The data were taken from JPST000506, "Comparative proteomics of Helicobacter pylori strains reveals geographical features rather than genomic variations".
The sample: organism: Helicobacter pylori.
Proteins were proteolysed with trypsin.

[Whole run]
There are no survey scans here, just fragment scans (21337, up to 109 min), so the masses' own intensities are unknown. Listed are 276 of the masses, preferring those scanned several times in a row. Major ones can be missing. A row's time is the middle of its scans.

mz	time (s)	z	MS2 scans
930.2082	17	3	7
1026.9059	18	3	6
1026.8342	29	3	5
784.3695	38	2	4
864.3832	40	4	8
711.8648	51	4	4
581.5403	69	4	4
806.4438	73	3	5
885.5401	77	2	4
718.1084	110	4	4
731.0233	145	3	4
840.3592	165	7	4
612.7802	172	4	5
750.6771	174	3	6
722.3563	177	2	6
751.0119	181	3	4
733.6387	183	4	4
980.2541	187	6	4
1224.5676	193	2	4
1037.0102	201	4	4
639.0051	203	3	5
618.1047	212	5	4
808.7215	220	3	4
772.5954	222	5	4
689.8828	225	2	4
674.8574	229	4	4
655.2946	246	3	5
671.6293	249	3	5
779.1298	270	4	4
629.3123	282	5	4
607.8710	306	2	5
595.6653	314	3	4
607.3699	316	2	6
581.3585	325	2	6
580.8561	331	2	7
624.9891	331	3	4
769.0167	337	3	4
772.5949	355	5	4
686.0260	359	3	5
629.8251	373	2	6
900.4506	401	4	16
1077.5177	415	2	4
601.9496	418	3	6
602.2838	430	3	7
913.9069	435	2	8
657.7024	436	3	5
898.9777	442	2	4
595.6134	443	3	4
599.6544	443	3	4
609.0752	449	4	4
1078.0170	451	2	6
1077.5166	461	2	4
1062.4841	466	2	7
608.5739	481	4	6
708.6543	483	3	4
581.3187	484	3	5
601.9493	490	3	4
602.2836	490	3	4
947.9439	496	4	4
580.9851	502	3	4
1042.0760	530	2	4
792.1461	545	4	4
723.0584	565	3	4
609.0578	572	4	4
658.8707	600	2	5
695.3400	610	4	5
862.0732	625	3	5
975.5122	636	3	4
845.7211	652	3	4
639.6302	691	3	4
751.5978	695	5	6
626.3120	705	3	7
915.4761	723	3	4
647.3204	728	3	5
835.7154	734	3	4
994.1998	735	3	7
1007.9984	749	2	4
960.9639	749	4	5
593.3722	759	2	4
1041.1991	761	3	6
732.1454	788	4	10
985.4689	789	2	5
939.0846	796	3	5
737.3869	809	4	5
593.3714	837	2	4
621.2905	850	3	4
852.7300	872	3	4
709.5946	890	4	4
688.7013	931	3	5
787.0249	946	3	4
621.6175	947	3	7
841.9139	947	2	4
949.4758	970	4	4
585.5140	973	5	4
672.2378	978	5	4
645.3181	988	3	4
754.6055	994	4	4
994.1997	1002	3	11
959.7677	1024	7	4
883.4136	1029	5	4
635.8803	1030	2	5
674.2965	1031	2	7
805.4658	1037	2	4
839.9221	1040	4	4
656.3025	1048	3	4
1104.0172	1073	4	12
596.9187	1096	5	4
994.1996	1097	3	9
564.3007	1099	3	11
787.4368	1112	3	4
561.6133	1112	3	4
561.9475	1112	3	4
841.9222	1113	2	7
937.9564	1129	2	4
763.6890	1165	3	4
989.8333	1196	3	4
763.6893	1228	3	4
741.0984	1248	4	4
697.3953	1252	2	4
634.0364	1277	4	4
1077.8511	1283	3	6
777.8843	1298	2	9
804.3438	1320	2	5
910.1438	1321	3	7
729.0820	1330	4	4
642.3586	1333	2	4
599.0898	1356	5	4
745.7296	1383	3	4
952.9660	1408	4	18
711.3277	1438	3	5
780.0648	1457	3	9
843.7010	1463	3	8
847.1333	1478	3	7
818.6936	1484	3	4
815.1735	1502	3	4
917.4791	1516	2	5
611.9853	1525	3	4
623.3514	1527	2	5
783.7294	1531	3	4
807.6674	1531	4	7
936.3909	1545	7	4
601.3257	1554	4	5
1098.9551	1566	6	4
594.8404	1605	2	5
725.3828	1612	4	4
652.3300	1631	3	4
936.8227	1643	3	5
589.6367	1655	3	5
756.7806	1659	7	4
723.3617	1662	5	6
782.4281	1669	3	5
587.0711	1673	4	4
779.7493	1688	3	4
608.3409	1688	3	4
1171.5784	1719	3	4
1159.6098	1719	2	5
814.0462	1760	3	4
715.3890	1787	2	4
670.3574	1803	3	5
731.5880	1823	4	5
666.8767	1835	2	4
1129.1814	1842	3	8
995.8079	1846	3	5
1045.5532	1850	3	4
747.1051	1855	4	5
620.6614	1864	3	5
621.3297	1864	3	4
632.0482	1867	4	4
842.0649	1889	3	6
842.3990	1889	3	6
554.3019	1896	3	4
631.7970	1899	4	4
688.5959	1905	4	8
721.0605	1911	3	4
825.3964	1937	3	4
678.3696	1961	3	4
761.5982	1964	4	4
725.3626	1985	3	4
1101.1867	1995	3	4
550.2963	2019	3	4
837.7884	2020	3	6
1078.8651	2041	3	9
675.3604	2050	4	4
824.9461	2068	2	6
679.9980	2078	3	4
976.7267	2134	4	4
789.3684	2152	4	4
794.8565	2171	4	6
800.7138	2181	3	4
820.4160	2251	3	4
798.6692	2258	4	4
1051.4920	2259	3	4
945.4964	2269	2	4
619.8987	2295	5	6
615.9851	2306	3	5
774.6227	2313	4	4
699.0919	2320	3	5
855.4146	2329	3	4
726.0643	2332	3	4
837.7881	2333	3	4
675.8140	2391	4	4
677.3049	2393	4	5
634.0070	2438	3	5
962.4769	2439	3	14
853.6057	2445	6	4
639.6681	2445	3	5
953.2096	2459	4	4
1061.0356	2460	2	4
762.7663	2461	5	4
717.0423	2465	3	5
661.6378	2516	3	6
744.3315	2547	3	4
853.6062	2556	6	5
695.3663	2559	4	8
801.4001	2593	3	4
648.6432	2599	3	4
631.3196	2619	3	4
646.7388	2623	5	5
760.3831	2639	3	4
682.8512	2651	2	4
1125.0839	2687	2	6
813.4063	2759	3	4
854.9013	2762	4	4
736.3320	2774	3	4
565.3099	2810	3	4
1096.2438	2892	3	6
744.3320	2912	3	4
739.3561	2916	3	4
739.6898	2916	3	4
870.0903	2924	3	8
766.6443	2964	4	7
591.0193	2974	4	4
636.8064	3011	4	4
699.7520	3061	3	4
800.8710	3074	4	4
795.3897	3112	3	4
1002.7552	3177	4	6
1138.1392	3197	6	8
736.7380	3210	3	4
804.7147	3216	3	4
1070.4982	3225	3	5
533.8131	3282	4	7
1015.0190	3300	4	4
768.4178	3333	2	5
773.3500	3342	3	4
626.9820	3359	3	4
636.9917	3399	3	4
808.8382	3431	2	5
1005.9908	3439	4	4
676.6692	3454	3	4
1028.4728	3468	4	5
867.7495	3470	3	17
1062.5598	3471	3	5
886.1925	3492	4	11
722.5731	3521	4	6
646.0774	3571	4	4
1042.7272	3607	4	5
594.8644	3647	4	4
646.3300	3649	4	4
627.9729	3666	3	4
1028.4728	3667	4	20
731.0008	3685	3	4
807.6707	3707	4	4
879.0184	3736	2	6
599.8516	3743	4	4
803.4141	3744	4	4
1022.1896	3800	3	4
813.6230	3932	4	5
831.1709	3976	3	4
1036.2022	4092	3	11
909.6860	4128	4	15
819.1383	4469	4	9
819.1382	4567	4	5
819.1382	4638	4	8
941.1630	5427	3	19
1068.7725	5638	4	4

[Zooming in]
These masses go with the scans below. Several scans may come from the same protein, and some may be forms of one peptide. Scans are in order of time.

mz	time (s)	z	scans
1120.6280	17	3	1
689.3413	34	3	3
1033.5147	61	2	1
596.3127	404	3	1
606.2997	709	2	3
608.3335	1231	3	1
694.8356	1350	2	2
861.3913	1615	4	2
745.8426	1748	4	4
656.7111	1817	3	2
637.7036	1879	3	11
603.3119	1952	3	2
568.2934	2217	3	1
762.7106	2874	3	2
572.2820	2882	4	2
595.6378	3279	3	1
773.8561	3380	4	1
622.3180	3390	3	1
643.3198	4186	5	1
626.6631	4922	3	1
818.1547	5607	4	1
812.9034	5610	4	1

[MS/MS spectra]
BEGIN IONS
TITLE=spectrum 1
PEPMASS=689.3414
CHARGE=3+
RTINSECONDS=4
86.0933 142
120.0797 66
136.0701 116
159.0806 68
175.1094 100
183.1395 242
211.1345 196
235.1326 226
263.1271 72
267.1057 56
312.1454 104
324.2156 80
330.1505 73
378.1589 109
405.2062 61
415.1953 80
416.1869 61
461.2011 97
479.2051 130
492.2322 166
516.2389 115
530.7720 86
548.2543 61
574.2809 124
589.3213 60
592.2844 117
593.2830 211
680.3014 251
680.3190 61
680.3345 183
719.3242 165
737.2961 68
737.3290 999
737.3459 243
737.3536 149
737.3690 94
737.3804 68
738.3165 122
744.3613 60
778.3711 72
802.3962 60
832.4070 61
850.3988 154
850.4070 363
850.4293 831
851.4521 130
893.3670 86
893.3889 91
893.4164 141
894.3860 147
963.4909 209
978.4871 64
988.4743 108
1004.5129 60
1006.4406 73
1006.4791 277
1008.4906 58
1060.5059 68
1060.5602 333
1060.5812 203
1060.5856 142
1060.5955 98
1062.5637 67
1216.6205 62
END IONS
Suggested sequence: YVDTLWDIPIIGSTSTER
Est. probability: 99%
Runners-up: nothing close
Source protein: Site-specific DNA-methyltransferase (F7218_02225, A0A7K1NZB4)
Peaks accounted for: 850.4293 (y8), 1060.5602 (y10), 1006.4791 (b8), 737.3459 (y7), 593.2830 (y5), 963.4909 (y9), 492.2322 (y4), 719.3242 (y7-H2O), 86.0933 (imm L/I), 893.4164 (b7), 479.2051 (b4), 574.2809 (b5-H2O), 592.2844 (b5), 516.2389 (int. DTLW), 378.1589 (b3), 988.4743 (b8-H2O), 461.2011 (b4-H2O), 530.7720 (y10^2+), 415.1953 (int. LWD), 778.3711 (b6), 978.4871 (a8), 1216.6205 (b10), 405.2062 (y3), 680.3190 (y6), 832.4070 (y8-H2O)

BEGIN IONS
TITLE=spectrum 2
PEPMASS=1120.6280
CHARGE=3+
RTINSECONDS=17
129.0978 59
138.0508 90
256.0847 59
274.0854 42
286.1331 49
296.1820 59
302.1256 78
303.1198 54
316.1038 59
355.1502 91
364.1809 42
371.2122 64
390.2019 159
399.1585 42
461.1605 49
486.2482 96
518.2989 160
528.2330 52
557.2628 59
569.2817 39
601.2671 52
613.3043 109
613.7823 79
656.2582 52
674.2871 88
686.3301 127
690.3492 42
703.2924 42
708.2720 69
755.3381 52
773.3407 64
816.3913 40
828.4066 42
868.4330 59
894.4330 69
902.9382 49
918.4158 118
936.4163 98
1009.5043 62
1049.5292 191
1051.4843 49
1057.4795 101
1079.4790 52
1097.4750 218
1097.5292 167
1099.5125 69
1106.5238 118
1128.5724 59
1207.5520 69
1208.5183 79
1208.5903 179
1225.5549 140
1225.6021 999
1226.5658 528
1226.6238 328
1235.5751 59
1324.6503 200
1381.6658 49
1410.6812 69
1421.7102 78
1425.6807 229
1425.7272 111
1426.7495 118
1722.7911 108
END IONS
Suggested sequence: not identified

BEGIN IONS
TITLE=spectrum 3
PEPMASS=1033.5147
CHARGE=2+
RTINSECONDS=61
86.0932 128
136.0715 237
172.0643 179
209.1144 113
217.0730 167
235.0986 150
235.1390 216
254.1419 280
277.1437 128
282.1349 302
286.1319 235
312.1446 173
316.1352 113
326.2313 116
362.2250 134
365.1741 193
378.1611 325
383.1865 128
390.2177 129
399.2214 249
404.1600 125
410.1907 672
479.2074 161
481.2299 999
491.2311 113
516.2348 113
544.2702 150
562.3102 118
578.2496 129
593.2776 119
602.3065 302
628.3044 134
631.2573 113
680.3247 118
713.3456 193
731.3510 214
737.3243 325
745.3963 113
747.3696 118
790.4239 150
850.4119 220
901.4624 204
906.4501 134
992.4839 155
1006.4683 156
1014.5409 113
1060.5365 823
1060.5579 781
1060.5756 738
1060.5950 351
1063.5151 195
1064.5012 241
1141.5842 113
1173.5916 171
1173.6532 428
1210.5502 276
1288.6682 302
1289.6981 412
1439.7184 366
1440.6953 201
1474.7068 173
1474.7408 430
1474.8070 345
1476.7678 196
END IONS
Same neutral mass as scan 1, in a different charge state. Recurring here: that scan's b3, b4, b8, y5, y6, y8 and y10.
Suggested sequence: YVDTLWDIPIIGSTSTER
Est. probability: 99%
Runners-up: nothing close
Source protein: Site-specific DNA-methyltransferase (F7218_02225, A0A7K1NZB4)
Peaks accounted for: 1060.5579 (y10), 1474.7408 (y13), 1173.6532 (y11), 378.1611 (b3), 737.3243 (y7), 1288.6682 (y12), 136.0715 (imm Y), 850.4119 (y8), 235.1390 (a2), 479.2074 (b4), 1006.4683 (b8), 86.0932 (imm L/I), 593.2776 (y5), 680.3247 (y6)

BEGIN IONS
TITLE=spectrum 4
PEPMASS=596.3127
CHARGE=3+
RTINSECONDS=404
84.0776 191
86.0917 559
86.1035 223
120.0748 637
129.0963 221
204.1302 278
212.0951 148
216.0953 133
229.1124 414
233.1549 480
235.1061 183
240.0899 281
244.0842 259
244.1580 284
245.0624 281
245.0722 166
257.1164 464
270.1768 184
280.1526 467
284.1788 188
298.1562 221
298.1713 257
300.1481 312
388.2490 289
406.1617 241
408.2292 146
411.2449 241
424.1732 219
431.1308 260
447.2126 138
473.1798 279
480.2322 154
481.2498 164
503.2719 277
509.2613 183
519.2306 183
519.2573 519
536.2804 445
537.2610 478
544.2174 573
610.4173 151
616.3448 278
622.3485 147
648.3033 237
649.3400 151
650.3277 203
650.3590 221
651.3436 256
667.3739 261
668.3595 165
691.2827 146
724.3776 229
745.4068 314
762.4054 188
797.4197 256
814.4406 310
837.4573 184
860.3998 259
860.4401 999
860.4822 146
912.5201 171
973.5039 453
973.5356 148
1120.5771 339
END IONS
Suggested sequence: no peptide assigned

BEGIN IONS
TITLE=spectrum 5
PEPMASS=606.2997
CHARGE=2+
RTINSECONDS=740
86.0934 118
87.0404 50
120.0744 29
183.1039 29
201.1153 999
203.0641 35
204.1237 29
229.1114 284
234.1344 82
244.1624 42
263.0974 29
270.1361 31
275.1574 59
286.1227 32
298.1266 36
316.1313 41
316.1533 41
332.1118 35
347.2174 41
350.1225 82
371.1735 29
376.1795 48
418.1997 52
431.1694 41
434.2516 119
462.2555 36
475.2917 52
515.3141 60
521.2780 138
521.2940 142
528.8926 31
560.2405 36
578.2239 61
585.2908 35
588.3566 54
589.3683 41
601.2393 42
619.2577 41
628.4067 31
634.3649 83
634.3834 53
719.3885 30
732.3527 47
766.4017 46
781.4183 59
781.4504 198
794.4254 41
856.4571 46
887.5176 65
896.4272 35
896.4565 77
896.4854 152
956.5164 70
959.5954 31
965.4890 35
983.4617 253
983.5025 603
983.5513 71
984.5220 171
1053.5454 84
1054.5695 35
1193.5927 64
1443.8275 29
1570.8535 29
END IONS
Suggested sequence: DLSDFLSSLSK
Est. probability: 99%
Runners-up: nothing close
Source protein: Ribosomal RNA small subunit methyltransferase H (rsmH, A0AAE7P806)
Peaks accounted for: 983.5025 (y9), 781.4504 (y7), 896.4854 (y8), 521.2940 (y5), 634.3834 (y6), 431.1694 (b4), 316.1533 (b3), 560.2405 (b5-H2O), 965.4890 (y9-H2O)

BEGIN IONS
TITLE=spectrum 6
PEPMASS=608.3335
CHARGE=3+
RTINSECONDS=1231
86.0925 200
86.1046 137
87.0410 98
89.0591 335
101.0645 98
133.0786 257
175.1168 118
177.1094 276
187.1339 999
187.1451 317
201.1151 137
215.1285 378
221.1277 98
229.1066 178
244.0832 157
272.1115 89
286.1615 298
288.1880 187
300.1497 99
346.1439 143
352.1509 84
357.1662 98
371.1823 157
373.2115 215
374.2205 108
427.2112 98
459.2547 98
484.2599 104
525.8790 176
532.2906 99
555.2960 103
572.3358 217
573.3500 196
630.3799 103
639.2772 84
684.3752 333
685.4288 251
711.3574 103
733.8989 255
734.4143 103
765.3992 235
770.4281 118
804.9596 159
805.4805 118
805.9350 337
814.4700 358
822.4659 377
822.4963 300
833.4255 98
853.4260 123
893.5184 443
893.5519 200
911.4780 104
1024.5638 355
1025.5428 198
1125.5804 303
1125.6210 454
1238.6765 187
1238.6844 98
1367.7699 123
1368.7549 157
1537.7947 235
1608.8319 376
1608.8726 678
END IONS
Suggested sequence: TIAAVELTMAHLINAVR
Est. probability: 99%
Runners-up: nothing close
Source protein: D-3-phosphoglycerate dehydrogenase (B0X64_05685, A0A2A6UXH4)
Peaks accounted for: 1608.8726 (y15), 1125.6210 (y10), 893.5184 (y8), 1024.5638 (y9), 684.3752 (y12^2+), 187.1451 (a2), 822.4963 (y7), 733.8989 (y13^2+), 685.4288 (y6), 572.3358 (y5), 804.9596 (y15^2+), 1367.7699 (y12), 175.1168 (y1), 805.4805 (y7-NH3), 459.2547 (y4), 1238.6844 (y11)

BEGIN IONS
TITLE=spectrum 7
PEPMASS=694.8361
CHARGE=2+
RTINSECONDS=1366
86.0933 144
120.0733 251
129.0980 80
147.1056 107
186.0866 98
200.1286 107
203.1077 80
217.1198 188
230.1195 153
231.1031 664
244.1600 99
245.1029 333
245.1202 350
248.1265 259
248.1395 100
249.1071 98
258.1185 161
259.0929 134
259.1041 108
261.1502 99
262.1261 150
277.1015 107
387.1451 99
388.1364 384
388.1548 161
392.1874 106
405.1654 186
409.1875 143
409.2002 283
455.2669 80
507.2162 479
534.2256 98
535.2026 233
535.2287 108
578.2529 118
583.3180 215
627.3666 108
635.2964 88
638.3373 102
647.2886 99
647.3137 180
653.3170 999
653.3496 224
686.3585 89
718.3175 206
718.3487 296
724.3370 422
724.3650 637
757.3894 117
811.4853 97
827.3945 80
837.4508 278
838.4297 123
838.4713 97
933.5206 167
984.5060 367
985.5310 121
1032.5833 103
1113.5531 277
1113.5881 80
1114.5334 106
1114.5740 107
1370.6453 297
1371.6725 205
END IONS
Suggested sequence: QFEFLAPFFDK
Est. probability: 99%
Runners-up: nothing close
Source protein: tRNA U34 carboxymethyltransferase (cmoB, O25173)
Peaks accounted for: 653.3170 (y5), 724.3650 (y6), 507.2162 (int. PFFD), 984.5060 (y8), 718.3487 (b6-H2O), 409.2002 (y3), 837.4508 (y7), 1113.5531 (y9), 405.1654 (b3), 647.3137 (b5-H2O), 258.1185 (b2-H2O), 388.1548 (b3-NH3), 86.0933 (imm L/I), 259.1041 (b2-NH3), 535.2287 (b4-NH3), 392.1874 (y3-NH3), 248.1395 (a2), 534.2256 (b4-H2O)

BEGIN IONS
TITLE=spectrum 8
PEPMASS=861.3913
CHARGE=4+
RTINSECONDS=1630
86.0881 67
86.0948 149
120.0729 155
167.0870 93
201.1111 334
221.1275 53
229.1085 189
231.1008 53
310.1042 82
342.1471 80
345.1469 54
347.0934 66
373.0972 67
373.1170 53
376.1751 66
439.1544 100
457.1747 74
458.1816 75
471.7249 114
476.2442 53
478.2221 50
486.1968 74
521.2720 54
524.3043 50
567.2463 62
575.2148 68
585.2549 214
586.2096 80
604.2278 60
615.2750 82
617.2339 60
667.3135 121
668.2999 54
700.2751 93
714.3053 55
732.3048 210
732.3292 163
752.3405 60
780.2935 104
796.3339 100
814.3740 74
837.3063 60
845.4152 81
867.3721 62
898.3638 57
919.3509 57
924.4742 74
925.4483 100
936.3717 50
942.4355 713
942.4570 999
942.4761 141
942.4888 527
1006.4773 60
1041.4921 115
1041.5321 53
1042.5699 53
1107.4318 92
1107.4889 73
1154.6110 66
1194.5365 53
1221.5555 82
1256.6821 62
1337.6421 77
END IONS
Suggested sequence: DIFTNNDC[+57.0215]AIGNVHPC[+57.0215]DIMTLVPIFH[+57.0215]DEK
Est. probability: 25%
Runners-up: DIFTNNDC[+57.0215]AIGNVHPC[+57.0215]DIMTLVPIFHDE[+57.0215]K (5%); DIFTNNDC[+57.0215]AIGNVHPC[+57.0215]DIMTLVPIFHD[+57.0215]EK (5%)
The peaks do not settle the modification site.
Source protein: Acetone carboxylase subunit alpha (F7209_03990, A0ABD6HIV7), if the peptide is right
Peaks accounted for, assuming the first: 585.2549 (y4), 732.3292 (y5), 86.0948 (imm L/I), 942.4761 (y7), 925.4483 (y7-NH3), 845.4152 (y6), 1154.6110 (y9), 567.2463 (y4-H2O), 521.2720 (y8^2+), 1041.5321 (y8)

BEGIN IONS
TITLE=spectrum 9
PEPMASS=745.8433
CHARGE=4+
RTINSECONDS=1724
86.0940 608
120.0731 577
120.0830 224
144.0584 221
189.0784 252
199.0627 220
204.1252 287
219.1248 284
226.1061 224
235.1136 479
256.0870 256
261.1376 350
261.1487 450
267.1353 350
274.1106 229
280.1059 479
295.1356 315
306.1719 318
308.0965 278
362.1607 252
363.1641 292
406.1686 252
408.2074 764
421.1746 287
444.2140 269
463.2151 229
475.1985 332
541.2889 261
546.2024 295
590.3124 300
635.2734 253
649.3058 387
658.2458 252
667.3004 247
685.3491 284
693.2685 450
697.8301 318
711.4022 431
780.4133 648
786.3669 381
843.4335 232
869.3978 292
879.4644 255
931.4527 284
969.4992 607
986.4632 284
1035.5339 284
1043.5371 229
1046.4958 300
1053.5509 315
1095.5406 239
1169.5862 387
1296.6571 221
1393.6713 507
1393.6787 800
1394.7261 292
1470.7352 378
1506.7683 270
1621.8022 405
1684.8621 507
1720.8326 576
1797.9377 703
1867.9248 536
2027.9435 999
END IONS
Suggested sequence: DTGGSQFFLC[+57.0215]FVDLPHLDGEH[+57.0215]TVFGK
Est. probability: 15%
Runners-up: DTGGSQFFLC[+57.0215]FVDLPHLDGEHTVFGK[+57.0215] (15%); DTGGSQFFLC[+57.0215]FVDLPHLDGE[+57.0215]HTVFGK (5%)
The peaks do not settle the modification site.
Source protein: Peptidyl-prolyl cis-trans isomerase (ppiA, O25982), if the peptide is right
Peaks accounted for, assuming the first: 2027.9435 (y17), 1393.6787 (y12), 86.0940 (imm L/I), 1720.8326 (y15), 1867.9248 (y16), 1621.8022 (y14), 1046.4958 (y9), 363.1641 (int. SQF), 931.4527 (y8), 1506.7683 (y13), 120.0830 (imm F), 1296.6571 (y11)

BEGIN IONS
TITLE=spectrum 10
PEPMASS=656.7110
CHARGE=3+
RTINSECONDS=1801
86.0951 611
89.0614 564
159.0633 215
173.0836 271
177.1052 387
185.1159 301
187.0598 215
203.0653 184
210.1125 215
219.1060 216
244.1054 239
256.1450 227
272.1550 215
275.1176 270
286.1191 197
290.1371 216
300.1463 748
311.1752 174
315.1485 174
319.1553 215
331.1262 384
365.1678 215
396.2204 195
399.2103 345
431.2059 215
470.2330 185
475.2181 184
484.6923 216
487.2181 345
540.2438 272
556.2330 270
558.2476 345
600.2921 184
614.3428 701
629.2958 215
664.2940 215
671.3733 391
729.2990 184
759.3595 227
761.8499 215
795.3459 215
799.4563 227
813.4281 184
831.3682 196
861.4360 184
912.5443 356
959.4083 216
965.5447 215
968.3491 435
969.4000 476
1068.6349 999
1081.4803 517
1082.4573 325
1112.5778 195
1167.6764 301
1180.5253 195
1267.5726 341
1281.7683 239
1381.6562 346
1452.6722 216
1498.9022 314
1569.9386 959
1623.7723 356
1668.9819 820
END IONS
Suggested sequence: DALVAFALVGVLK[+57.0215]PVVGDK
Est. probability: 35%
Runners-up: nothing close
Source protein: a variant or close relative of D-3-phosphoglycerate dehydrogenase (B0X64_05685, A0A2A6UXH4), if the peptide is right
Peaks accounted for: 1068.6349 (y10), 1569.9386 (y15), 1668.9819 (y16), 300.1463 (b3), 614.3428 (y6), 86.0951 (imm L/I), 912.5443 (y8), 1498.9022 (y14), 1167.6764 (y11), 799.4563 (y7), 272.1550 (a3), 319.1553 (y3)

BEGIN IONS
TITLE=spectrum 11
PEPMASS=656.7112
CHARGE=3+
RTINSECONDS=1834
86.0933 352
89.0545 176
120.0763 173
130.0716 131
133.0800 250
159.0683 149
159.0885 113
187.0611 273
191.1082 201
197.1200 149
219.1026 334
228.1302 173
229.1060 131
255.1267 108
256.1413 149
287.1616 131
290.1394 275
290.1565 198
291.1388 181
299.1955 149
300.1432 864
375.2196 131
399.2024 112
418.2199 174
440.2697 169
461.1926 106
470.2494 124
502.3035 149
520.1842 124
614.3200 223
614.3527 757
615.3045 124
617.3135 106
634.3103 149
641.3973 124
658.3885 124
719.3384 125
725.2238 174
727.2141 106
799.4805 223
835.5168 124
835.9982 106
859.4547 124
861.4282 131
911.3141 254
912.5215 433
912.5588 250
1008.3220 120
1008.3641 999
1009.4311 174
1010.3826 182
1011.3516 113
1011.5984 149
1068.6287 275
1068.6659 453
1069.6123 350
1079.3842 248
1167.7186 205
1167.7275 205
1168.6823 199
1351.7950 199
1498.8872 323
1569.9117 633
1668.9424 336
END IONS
Suggested sequence: DALVAFALVGVLK[+57.0215]PVVGDK
Est. probability: 40%
Runners-up: nothing close
Source protein: a variant or close relative of D-3-phosphoglycerate dehydrogenase (B0X64_05685, A0A2A6UXH4), if the peptide is right
Peaks accounted for: 614.3527 (y6), 1569.9117 (y15), 1498.8872 (y14), 1068.6287 (y10), 912.5588 (y8), 799.4805 (y7), 1167.7186 (y11)

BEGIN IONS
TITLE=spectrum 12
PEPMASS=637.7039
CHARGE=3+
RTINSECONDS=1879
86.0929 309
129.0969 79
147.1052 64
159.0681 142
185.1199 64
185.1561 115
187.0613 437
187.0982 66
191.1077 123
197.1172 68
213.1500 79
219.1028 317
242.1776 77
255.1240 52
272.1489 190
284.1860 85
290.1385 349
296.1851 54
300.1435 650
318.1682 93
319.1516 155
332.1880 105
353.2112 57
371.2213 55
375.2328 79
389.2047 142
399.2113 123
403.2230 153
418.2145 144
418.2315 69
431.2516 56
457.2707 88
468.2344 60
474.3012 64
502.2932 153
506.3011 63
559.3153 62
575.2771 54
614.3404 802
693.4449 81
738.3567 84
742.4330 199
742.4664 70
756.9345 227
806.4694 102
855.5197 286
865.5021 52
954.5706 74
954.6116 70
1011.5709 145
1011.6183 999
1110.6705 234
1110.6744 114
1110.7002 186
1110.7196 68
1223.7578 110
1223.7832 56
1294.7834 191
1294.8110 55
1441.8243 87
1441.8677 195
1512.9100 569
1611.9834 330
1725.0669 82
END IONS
Suggested sequence: DALVAFALVGVLKPVVGDK
Est. probability: 99%
Runners-up: nothing close
Source protein: a variant or close relative of D-3-phosphoglycerate dehydrogenase (B0X64_05685, A0A2A6UXH4)
Peaks accounted for: 1011.6183 (y10), 614.3404 (y6), 1512.9100 (y15), 1611.9834 (y16), 855.5197 (y8), 742.4330 (y7), 1441.8677 (y14), 1110.7002 (y11), 1725.0669 (y17), 954.6116 (y9), 418.2315 (y4), 1223.7832 (y12), 1294.8110 (y13)

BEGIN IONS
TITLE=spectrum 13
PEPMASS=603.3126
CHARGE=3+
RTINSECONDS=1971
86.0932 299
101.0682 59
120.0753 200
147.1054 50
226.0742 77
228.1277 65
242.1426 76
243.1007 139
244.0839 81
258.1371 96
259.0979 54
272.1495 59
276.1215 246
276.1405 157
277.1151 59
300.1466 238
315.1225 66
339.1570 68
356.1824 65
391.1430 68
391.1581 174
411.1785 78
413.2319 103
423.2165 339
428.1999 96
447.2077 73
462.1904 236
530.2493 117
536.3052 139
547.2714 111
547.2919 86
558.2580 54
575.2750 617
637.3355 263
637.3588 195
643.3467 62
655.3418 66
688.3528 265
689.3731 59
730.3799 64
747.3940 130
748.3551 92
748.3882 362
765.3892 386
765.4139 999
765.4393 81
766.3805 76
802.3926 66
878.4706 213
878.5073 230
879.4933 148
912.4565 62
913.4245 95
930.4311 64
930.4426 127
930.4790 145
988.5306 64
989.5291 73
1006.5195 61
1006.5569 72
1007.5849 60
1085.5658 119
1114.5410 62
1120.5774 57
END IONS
Suggested sequence: FQDALINQIQTIFEK
Est. probability: 99%
Runners-up: nothing close
Source protein: Neuraminyllactose-binding hemagglutinin (BB468_07300, A0AB36S200)
Peaks accounted for: 765.4139 (y6), 575.2750 (b5), 748.3882 (y6-NH3), 423.2165 (y3), 86.0932 (imm L/I), 688.3528 (b6), 462.1904 (b4), 878.5073 (y7), 637.3588 (y5), 391.1581 (b3), 930.4790 (b8), 536.3052 (y4), 747.3940 (y6-H2O), 913.4245 (b8-NH3), 989.5291 (y8-NH3), 1006.5569 (y8), 802.3926 (b7), 988.5306 (y8-H2O), 912.4565 (b8-H2O), 277.1151 (int. FE), 1120.5774 (y9), 558.2580 (b5-NH3)

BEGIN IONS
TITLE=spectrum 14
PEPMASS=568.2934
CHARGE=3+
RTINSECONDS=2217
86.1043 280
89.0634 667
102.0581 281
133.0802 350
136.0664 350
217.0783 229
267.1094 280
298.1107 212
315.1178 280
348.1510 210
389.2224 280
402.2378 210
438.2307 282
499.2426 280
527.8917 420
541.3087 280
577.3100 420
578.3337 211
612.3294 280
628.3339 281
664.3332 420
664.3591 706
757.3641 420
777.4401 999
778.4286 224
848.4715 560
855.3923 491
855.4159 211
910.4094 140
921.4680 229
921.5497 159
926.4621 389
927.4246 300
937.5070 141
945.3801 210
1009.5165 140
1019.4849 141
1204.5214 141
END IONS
Suggested sequence: NAIQAIDEAISSTLTR
Est. probability: 60%
Runners-up: nothing close
Source protein: a variant or close relative of Protein translocase subunit SecF (secF, Q9ZJ65), if the peptide is right
Peaks accounted for: 777.4401 (y7), 664.3591 (y6), 848.4715 (y8), 926.4621 (b9), 389.2224 (y7^2+), 855.4159 (b8)

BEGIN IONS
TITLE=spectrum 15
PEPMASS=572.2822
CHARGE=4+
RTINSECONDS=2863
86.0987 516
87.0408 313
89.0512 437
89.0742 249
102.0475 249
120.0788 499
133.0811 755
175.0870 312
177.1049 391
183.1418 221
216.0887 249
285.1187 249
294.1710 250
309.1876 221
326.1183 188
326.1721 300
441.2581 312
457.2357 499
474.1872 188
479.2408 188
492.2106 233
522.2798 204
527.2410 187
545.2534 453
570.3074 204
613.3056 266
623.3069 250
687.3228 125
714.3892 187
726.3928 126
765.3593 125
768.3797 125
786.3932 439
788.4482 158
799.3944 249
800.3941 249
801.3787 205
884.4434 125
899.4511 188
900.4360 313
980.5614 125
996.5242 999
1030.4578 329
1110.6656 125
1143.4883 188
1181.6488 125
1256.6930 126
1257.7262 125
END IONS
Suggested sequence: TTDNLLENEFLPLDTIYFK
Est. probability: 70%
Runners-up: TTDNLLENEFLPLDTLYFK (20%)
I/L variants: identical fragment masses.
Source protein: Site-specific DNA-methyltransferase (F7218_02225, A0A7K1NZB4)
Peaks accounted for, assuming the first: 996.5242 (y8), 86.0987 (imm L/I), 120.0788 (imm F), 457.2357 (y3), 545.2534 (b5), 786.3932 (y6), 1030.4578 (b9), 527.2410 (b5-H2O), 1256.6930 (y10), 768.3797 (y6-H2O)

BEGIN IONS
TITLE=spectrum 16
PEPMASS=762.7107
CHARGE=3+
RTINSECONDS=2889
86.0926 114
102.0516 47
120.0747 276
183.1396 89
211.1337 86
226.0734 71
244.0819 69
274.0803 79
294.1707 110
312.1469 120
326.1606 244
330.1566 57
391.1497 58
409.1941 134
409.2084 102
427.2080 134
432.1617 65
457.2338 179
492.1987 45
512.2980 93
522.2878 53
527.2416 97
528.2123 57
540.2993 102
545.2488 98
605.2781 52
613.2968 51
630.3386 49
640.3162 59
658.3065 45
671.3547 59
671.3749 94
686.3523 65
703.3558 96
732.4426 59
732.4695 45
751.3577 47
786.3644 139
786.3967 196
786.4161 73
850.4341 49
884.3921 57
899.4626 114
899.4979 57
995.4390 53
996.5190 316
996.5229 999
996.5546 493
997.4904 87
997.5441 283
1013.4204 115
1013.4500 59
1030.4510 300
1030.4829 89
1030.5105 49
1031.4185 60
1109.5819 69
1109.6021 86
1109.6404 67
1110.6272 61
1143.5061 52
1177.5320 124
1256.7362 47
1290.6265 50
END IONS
Suggested sequence: TTDNLLENEFLPLDTIYFK
Est. probability: 70%
Runners-up: TTDNLLENEFLPLDTLYFK (20%)
I/L variants: identical fragment masses.
Source protein: Site-specific DNA-methyltransferase (F7218_02225, A0A7K1NZB4)
Peaks accounted for, assuming the first: 996.5546 (y8), 786.3967 (y6), 1177.5320 (b10), 545.2488 (b5), 527.2416 (b5-H2O), 671.3749 (y5), 1030.4829 (b9), 1109.6404 (y9), 1013.4500 (b9-NH3), 899.4979 (y7), 884.3921 (b8-NH3), 1290.6265 (b11)

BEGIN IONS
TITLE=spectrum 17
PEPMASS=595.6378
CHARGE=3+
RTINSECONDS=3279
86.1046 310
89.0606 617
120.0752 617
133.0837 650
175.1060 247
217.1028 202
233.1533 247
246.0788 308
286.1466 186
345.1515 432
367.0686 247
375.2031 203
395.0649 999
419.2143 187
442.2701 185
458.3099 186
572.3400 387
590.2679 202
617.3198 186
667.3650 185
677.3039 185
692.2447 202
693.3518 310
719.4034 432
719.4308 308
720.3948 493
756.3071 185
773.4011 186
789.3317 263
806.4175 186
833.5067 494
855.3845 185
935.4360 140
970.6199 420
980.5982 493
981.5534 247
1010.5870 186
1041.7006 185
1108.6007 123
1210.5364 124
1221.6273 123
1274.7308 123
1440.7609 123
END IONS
Suggested sequence: MNVANFQFLFNLGLR as its M+1 isotope
Est. probability: 30%
Runners-up: VNMANFQFLFNLGLR as its M+1 isotope (25%); MNVANFQFLFDLGLR (5%)
Different peptides fit this precursor.
Source protein: SabA N-terminal extracellular adhesion domain-containing protein (C2R92_08435, A0A2T6SJA4), if the peptide is right
Peaks accounted for, assuming the first: 720.3948 (y12^2+), 572.3400 (y5), 719.4308 (y6), 458.3099 (y4), 677.3039 (b6)

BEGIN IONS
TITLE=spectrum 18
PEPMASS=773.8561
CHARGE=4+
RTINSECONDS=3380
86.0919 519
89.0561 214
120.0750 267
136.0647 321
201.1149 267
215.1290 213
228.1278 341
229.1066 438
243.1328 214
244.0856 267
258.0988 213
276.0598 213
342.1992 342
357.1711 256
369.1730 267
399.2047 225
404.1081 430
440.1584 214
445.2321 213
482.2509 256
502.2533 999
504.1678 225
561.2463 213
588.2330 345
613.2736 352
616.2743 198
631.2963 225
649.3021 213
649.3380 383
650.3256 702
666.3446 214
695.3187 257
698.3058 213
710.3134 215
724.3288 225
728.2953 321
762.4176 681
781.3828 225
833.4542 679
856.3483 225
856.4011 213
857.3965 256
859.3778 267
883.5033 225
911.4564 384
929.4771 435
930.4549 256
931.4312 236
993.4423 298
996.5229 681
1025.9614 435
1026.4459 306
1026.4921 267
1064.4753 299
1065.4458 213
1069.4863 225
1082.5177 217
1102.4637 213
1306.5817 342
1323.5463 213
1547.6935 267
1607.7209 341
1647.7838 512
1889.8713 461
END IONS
Suggested sequence: LDLMSALNALC[+57.0215]DQVLENQAHDQQSHNK
Est. probability: 90%
Runners-up: nothing close
Source protein: Uncharacterized protein (F7218_03495, A0A7K1NZS3)
Peaks accounted for: 1647.7838 (y14), 929.4771 (b9), 1025.9614 (y17^2+), 911.4564 (b9-H2O), 342.1992 (b3), 1306.5817 (y11), 1064.4753 (y9), 993.4423 (y8), 724.3288 (y6-NH3), 856.4011 (y7)

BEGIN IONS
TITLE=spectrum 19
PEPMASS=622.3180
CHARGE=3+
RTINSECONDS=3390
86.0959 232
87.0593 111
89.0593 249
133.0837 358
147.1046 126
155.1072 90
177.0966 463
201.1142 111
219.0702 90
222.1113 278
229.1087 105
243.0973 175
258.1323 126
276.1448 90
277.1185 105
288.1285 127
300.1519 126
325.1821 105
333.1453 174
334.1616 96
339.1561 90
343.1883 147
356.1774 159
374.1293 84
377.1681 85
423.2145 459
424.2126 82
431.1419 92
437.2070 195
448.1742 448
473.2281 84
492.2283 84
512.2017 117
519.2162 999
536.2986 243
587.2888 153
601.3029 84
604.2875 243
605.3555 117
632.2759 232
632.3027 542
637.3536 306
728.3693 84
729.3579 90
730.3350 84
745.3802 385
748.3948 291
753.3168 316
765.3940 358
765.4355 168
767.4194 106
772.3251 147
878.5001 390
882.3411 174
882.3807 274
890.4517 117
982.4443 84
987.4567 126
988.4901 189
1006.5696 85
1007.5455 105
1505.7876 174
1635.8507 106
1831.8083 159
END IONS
Relative to scan 13, the neutral mass is about 57.02 Da heavier. The peaks in common include that scan's y3, y4, y5, y7 and y8. Moved by the same mass: scan 13's b3 to 448.1742, b4 to 519.2162, b5 to 632.3027, b6 to 745.3802.
Suggested sequence: [+57.0215]-FQDALINQIQTIFEK
Est. probability: 75%
Runners-up: nothing close
Source protein: Neuraminyllactose-binding hemagglutinin (BB468_07300, A0AB36S200), if the peptide is right
Peaks accounted for: 519.2162 (b4), 632.3027 (b5), 423.2145 (y3), 448.1742 (b3), 878.5001 (y7), 745.3802 (b6), 637.3536 (y5), 748.3948 (y6-NH3), 536.2986 (y4), 86.0959 (imm L/I), 300.1519 (int. DAL), 1006.5696 (y8), 728.3693 (b6-NH3)

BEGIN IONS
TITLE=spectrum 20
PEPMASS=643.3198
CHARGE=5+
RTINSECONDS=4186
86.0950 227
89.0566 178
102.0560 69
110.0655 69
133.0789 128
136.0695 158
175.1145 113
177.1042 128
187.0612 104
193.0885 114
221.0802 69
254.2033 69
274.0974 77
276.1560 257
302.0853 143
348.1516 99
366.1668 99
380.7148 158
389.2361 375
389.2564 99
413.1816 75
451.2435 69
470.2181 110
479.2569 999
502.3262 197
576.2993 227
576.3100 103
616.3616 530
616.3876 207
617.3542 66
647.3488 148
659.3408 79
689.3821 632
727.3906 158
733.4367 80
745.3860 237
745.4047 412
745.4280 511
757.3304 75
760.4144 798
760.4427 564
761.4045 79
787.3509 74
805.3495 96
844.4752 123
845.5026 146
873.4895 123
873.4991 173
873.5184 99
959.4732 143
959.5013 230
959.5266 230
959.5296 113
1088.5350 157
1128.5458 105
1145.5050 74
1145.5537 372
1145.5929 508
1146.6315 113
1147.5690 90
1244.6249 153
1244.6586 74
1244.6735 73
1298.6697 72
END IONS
Suggested sequence: HLDIPIAISDATSLTEAGYVGEDVENILTR
Est. probability: 90%
Runners-up: nothing close
Source protein: ATP-dependent Clp protease ATP-binding subunit ClpX (clpX, O25926)
Peaks accounted for: 479.2569 (b4), 760.4427 (b7), 745.4280 (y6), 1145.5929 (y10), 959.5266 (y8), 86.0950 (imm L/I), 616.3876 (y5), 502.3262 (y4), 380.7148 (b7^2+), 844.4752 (y7), 1146.6315 (b11), 1128.5458 (y10-NH3), 576.3100 (b5), 389.2564 (y3), 873.5184 (b8), 1244.6586 (y11), 102.0560 (imm E)

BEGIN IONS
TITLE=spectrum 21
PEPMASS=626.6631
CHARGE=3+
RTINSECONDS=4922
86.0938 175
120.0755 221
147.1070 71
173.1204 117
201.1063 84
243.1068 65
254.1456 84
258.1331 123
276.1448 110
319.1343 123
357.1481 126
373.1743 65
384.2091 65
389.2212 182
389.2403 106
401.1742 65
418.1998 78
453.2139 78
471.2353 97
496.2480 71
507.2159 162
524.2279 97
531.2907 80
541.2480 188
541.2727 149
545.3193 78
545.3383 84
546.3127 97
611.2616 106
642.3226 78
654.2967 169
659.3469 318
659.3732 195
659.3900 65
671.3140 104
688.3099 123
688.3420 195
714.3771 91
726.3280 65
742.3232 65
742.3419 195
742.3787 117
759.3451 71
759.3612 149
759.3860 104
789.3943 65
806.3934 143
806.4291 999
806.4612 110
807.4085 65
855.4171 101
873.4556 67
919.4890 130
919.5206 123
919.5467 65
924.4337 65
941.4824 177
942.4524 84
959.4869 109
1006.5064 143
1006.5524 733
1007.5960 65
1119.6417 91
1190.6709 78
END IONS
Suggested sequence: NNQLAFALSLFNGVLEK
Est. probability: 99%
Runners-up: nothing close
Source protein: Transcription antitermination protein NusB (nusB, O24853)
Peaks accounted for: 806.4291 (y7), 1006.5524 (y9), 659.3732 (y6), 688.3420 (b6), 742.3419 (b7-NH3), 941.4824 (b9-H2O), 86.0938 (imm L/I), 541.2727 (b5), 357.1481 (b3), 919.5206 (y8), 959.4869 (b9), 389.2403 (y3), 759.3860 (b7), 671.3140 (b6-NH3), 1119.6417 (y10), 942.4524 (b9-NH3), 545.3383 (y5), 1190.6709 (y11), 453.2139 (b4-NH3), 243.1068 (int. NQ)

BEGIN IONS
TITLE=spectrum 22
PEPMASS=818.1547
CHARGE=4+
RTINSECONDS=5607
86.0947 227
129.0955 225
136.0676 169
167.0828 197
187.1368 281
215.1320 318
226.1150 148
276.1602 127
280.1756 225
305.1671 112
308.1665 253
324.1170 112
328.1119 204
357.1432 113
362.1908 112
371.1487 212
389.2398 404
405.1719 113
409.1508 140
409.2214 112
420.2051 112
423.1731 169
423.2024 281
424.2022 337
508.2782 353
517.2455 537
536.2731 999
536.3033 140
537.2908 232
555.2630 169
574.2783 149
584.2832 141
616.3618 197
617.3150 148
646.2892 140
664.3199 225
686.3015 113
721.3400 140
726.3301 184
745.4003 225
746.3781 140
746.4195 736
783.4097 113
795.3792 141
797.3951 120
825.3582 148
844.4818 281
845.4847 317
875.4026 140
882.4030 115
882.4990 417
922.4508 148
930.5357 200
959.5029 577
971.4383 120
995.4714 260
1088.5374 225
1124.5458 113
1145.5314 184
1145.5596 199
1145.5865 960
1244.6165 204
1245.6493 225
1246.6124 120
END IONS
Suggested sequence: [+57.0215]-HLDIPIAISDATSLTEAGYVGEDVENILTR
Est. probability: 30%
Runners-up: H[+57.0215]LDIPIAISDATSLTEAGYVGEDVENILTR (10%)
The peaks do not settle the modification site.
Source protein: ATP-dependent Clp protease ATP-binding subunit ClpX (clpX, O25926), if the peptide is right
Peaks accounted for, assuming the first: 536.2731 (b4), 1145.5865 (y10), 746.4195 (b6), 959.5029 (y8), 389.2398 (y3), 423.2024 (b3), 844.4818 (y7), 308.1665 (b2), 86.0947 (imm L/I), 745.4003 (y6), 280.1756 (a2), 1088.5374 (y9), 1244.6165 (y11), 930.5357 (b8), 616.3618 (y5), 276.1602 (y2), 409.2214 (b7^2+)

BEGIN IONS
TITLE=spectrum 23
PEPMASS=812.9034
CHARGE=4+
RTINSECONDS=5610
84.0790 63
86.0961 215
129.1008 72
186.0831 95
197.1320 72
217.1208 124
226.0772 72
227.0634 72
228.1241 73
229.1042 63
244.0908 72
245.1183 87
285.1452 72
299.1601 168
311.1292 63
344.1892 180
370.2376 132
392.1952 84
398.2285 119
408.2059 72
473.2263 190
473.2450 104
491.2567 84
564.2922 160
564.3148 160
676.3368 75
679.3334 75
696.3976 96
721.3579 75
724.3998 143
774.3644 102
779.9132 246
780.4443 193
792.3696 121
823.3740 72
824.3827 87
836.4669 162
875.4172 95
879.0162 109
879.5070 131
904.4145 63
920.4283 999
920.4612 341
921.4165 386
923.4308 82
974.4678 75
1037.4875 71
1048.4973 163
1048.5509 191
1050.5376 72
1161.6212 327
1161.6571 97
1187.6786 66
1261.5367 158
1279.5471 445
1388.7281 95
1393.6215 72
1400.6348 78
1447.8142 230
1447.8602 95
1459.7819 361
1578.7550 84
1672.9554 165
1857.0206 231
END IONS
Suggested sequence: FPFVETAENEDLNAIVANILKPSGDFEIR
Est. probability: 90%
Runners-up: nothing close
Source protein: Protein translocase subunit SecF (secF, Q9ZJ65)
Peaks accounted for: 1279.5471 (b11), 1459.7819 (y13), 920.4612 (y8), 1161.6212 (y10), 1857.0206 (y17), 86.0961 (imm L/I), 1048.5509 (y9), 836.4669 (y15^2+), 564.3148 (y4), 1261.5367 (b11-H2O), 1388.7281 (y12), 392.1952 (b3), 491.2567 (b4), 679.3334 (y5), 721.3579 (b6), 84.0790 (imm K-NH3)

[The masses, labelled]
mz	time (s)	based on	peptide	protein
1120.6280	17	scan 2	not assigned	-
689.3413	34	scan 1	YVDTLWDIPIIGSTSTER	Site-specific DNA-methyltransferase (A0A7K1NZB4)
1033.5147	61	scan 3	YVDTLWDIPIIGSTSTER	Site-specific DNA-methyltransferase (A0A7K1NZB4)
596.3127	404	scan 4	not assigned	-
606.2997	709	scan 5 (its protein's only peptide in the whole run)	DLSDFLSSLSK	rsmH (rests on one peptide)
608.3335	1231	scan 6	TIAAVELTMAHLINAVR	D-3-phosphoglycerate dehydrogenase (A0A2A6UXH4)
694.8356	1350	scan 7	QFEFLAPFFDK	cmoB
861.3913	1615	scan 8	DIFTNNDC[+57.0215]AIGNVHPC[+57.0215]DIMTLVPIFH[+57.0215]DEK (only a guess)	Acetone carboxylase subunit alpha (A0ABD6HIV7), if the peptide is right
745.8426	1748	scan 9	DTGGSQFFLC[+57.0215]FVDLPHLDGEH[+57.0215]TVFGK (only a guess)	ppiA, if the peptide is right
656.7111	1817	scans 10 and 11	DALVAFALVGVLK[+57.0215]PVVGDK (only a guess)	a variant or close relative of D-3-phosphoglycerate dehydrogenase (A0A2A6UXH4), if the peptide is right
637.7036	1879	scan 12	DALVAFALVGVLKPVVGDK	a variant or close relative of D-3-phosphoglycerate dehydrogenase (A0A2A6UXH4)
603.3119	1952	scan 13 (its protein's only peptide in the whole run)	FQDALINQIQTIFEK	Neuraminyllactose-binding hemagglutinin (A0AB36S200) (rests on one peptide)
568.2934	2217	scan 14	NAIQAIDEAISSTLTR (uncertain)	a variant or close relative of secF, if the peptide is right
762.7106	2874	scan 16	TTDNLLENEFLPLDTIYFK (I or L uncertain)	Site-specific DNA-methyltransferase (A0A7K1NZB4)
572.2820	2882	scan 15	TTDNLLENEFLPLDTIYFK (I or L uncertain)	Site-specific DNA-methyltransferase (A0A7K1NZB4)
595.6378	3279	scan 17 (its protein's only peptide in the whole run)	MNVANFQFLFNLGLR as its M+1 isotope (only a guess)	SabA N-terminal extracellular adhesion domain-containing protein (A0A2T6SJA4), if the peptide is right (rests on one peptide)
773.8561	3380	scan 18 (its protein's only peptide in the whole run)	LDLMSALNALC[+57.0215]DQVLENQAHDQQSHNK	Uncharacterized protein (A0A7K1NZS3) (rests on one peptide)
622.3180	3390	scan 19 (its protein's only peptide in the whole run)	[+57.0215]-FQDALINQIQTIFEK (uncertain)	Neuraminyllactose-binding hemagglutinin (A0AB36S200), if the peptide is right (rests on one peptide)
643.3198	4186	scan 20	HLDIPIAISDATSLTEAGYVGEDVENILTR	clpX
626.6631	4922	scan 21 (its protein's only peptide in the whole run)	NNQLAFALSLFNGVLEK	nusB (rests on one peptide)
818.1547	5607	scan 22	[+57.0215]-HLDIPIAISDATSLTEAGYVGEDVENILTR (only a guess)	clpX, if the peptide is right
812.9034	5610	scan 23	FPFVETAENEDLNAIVANILKPSGDFEIR	secF

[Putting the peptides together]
- Scans 1, 3, 15 and 16: 2 peptides of Site-specific DNA-methyltransferase (F7218_02225, A0A7K1NZB4). These scans cover residues 341-359 and 549-566 of its 750 residues.
- Scans 6 and 12: 2 peptides of D-3-phosphoglycerate dehydrogenase (B0X64_05685, A0A2A6UXH4) or of its close relatives. Scans 10 and 11 may belong here too.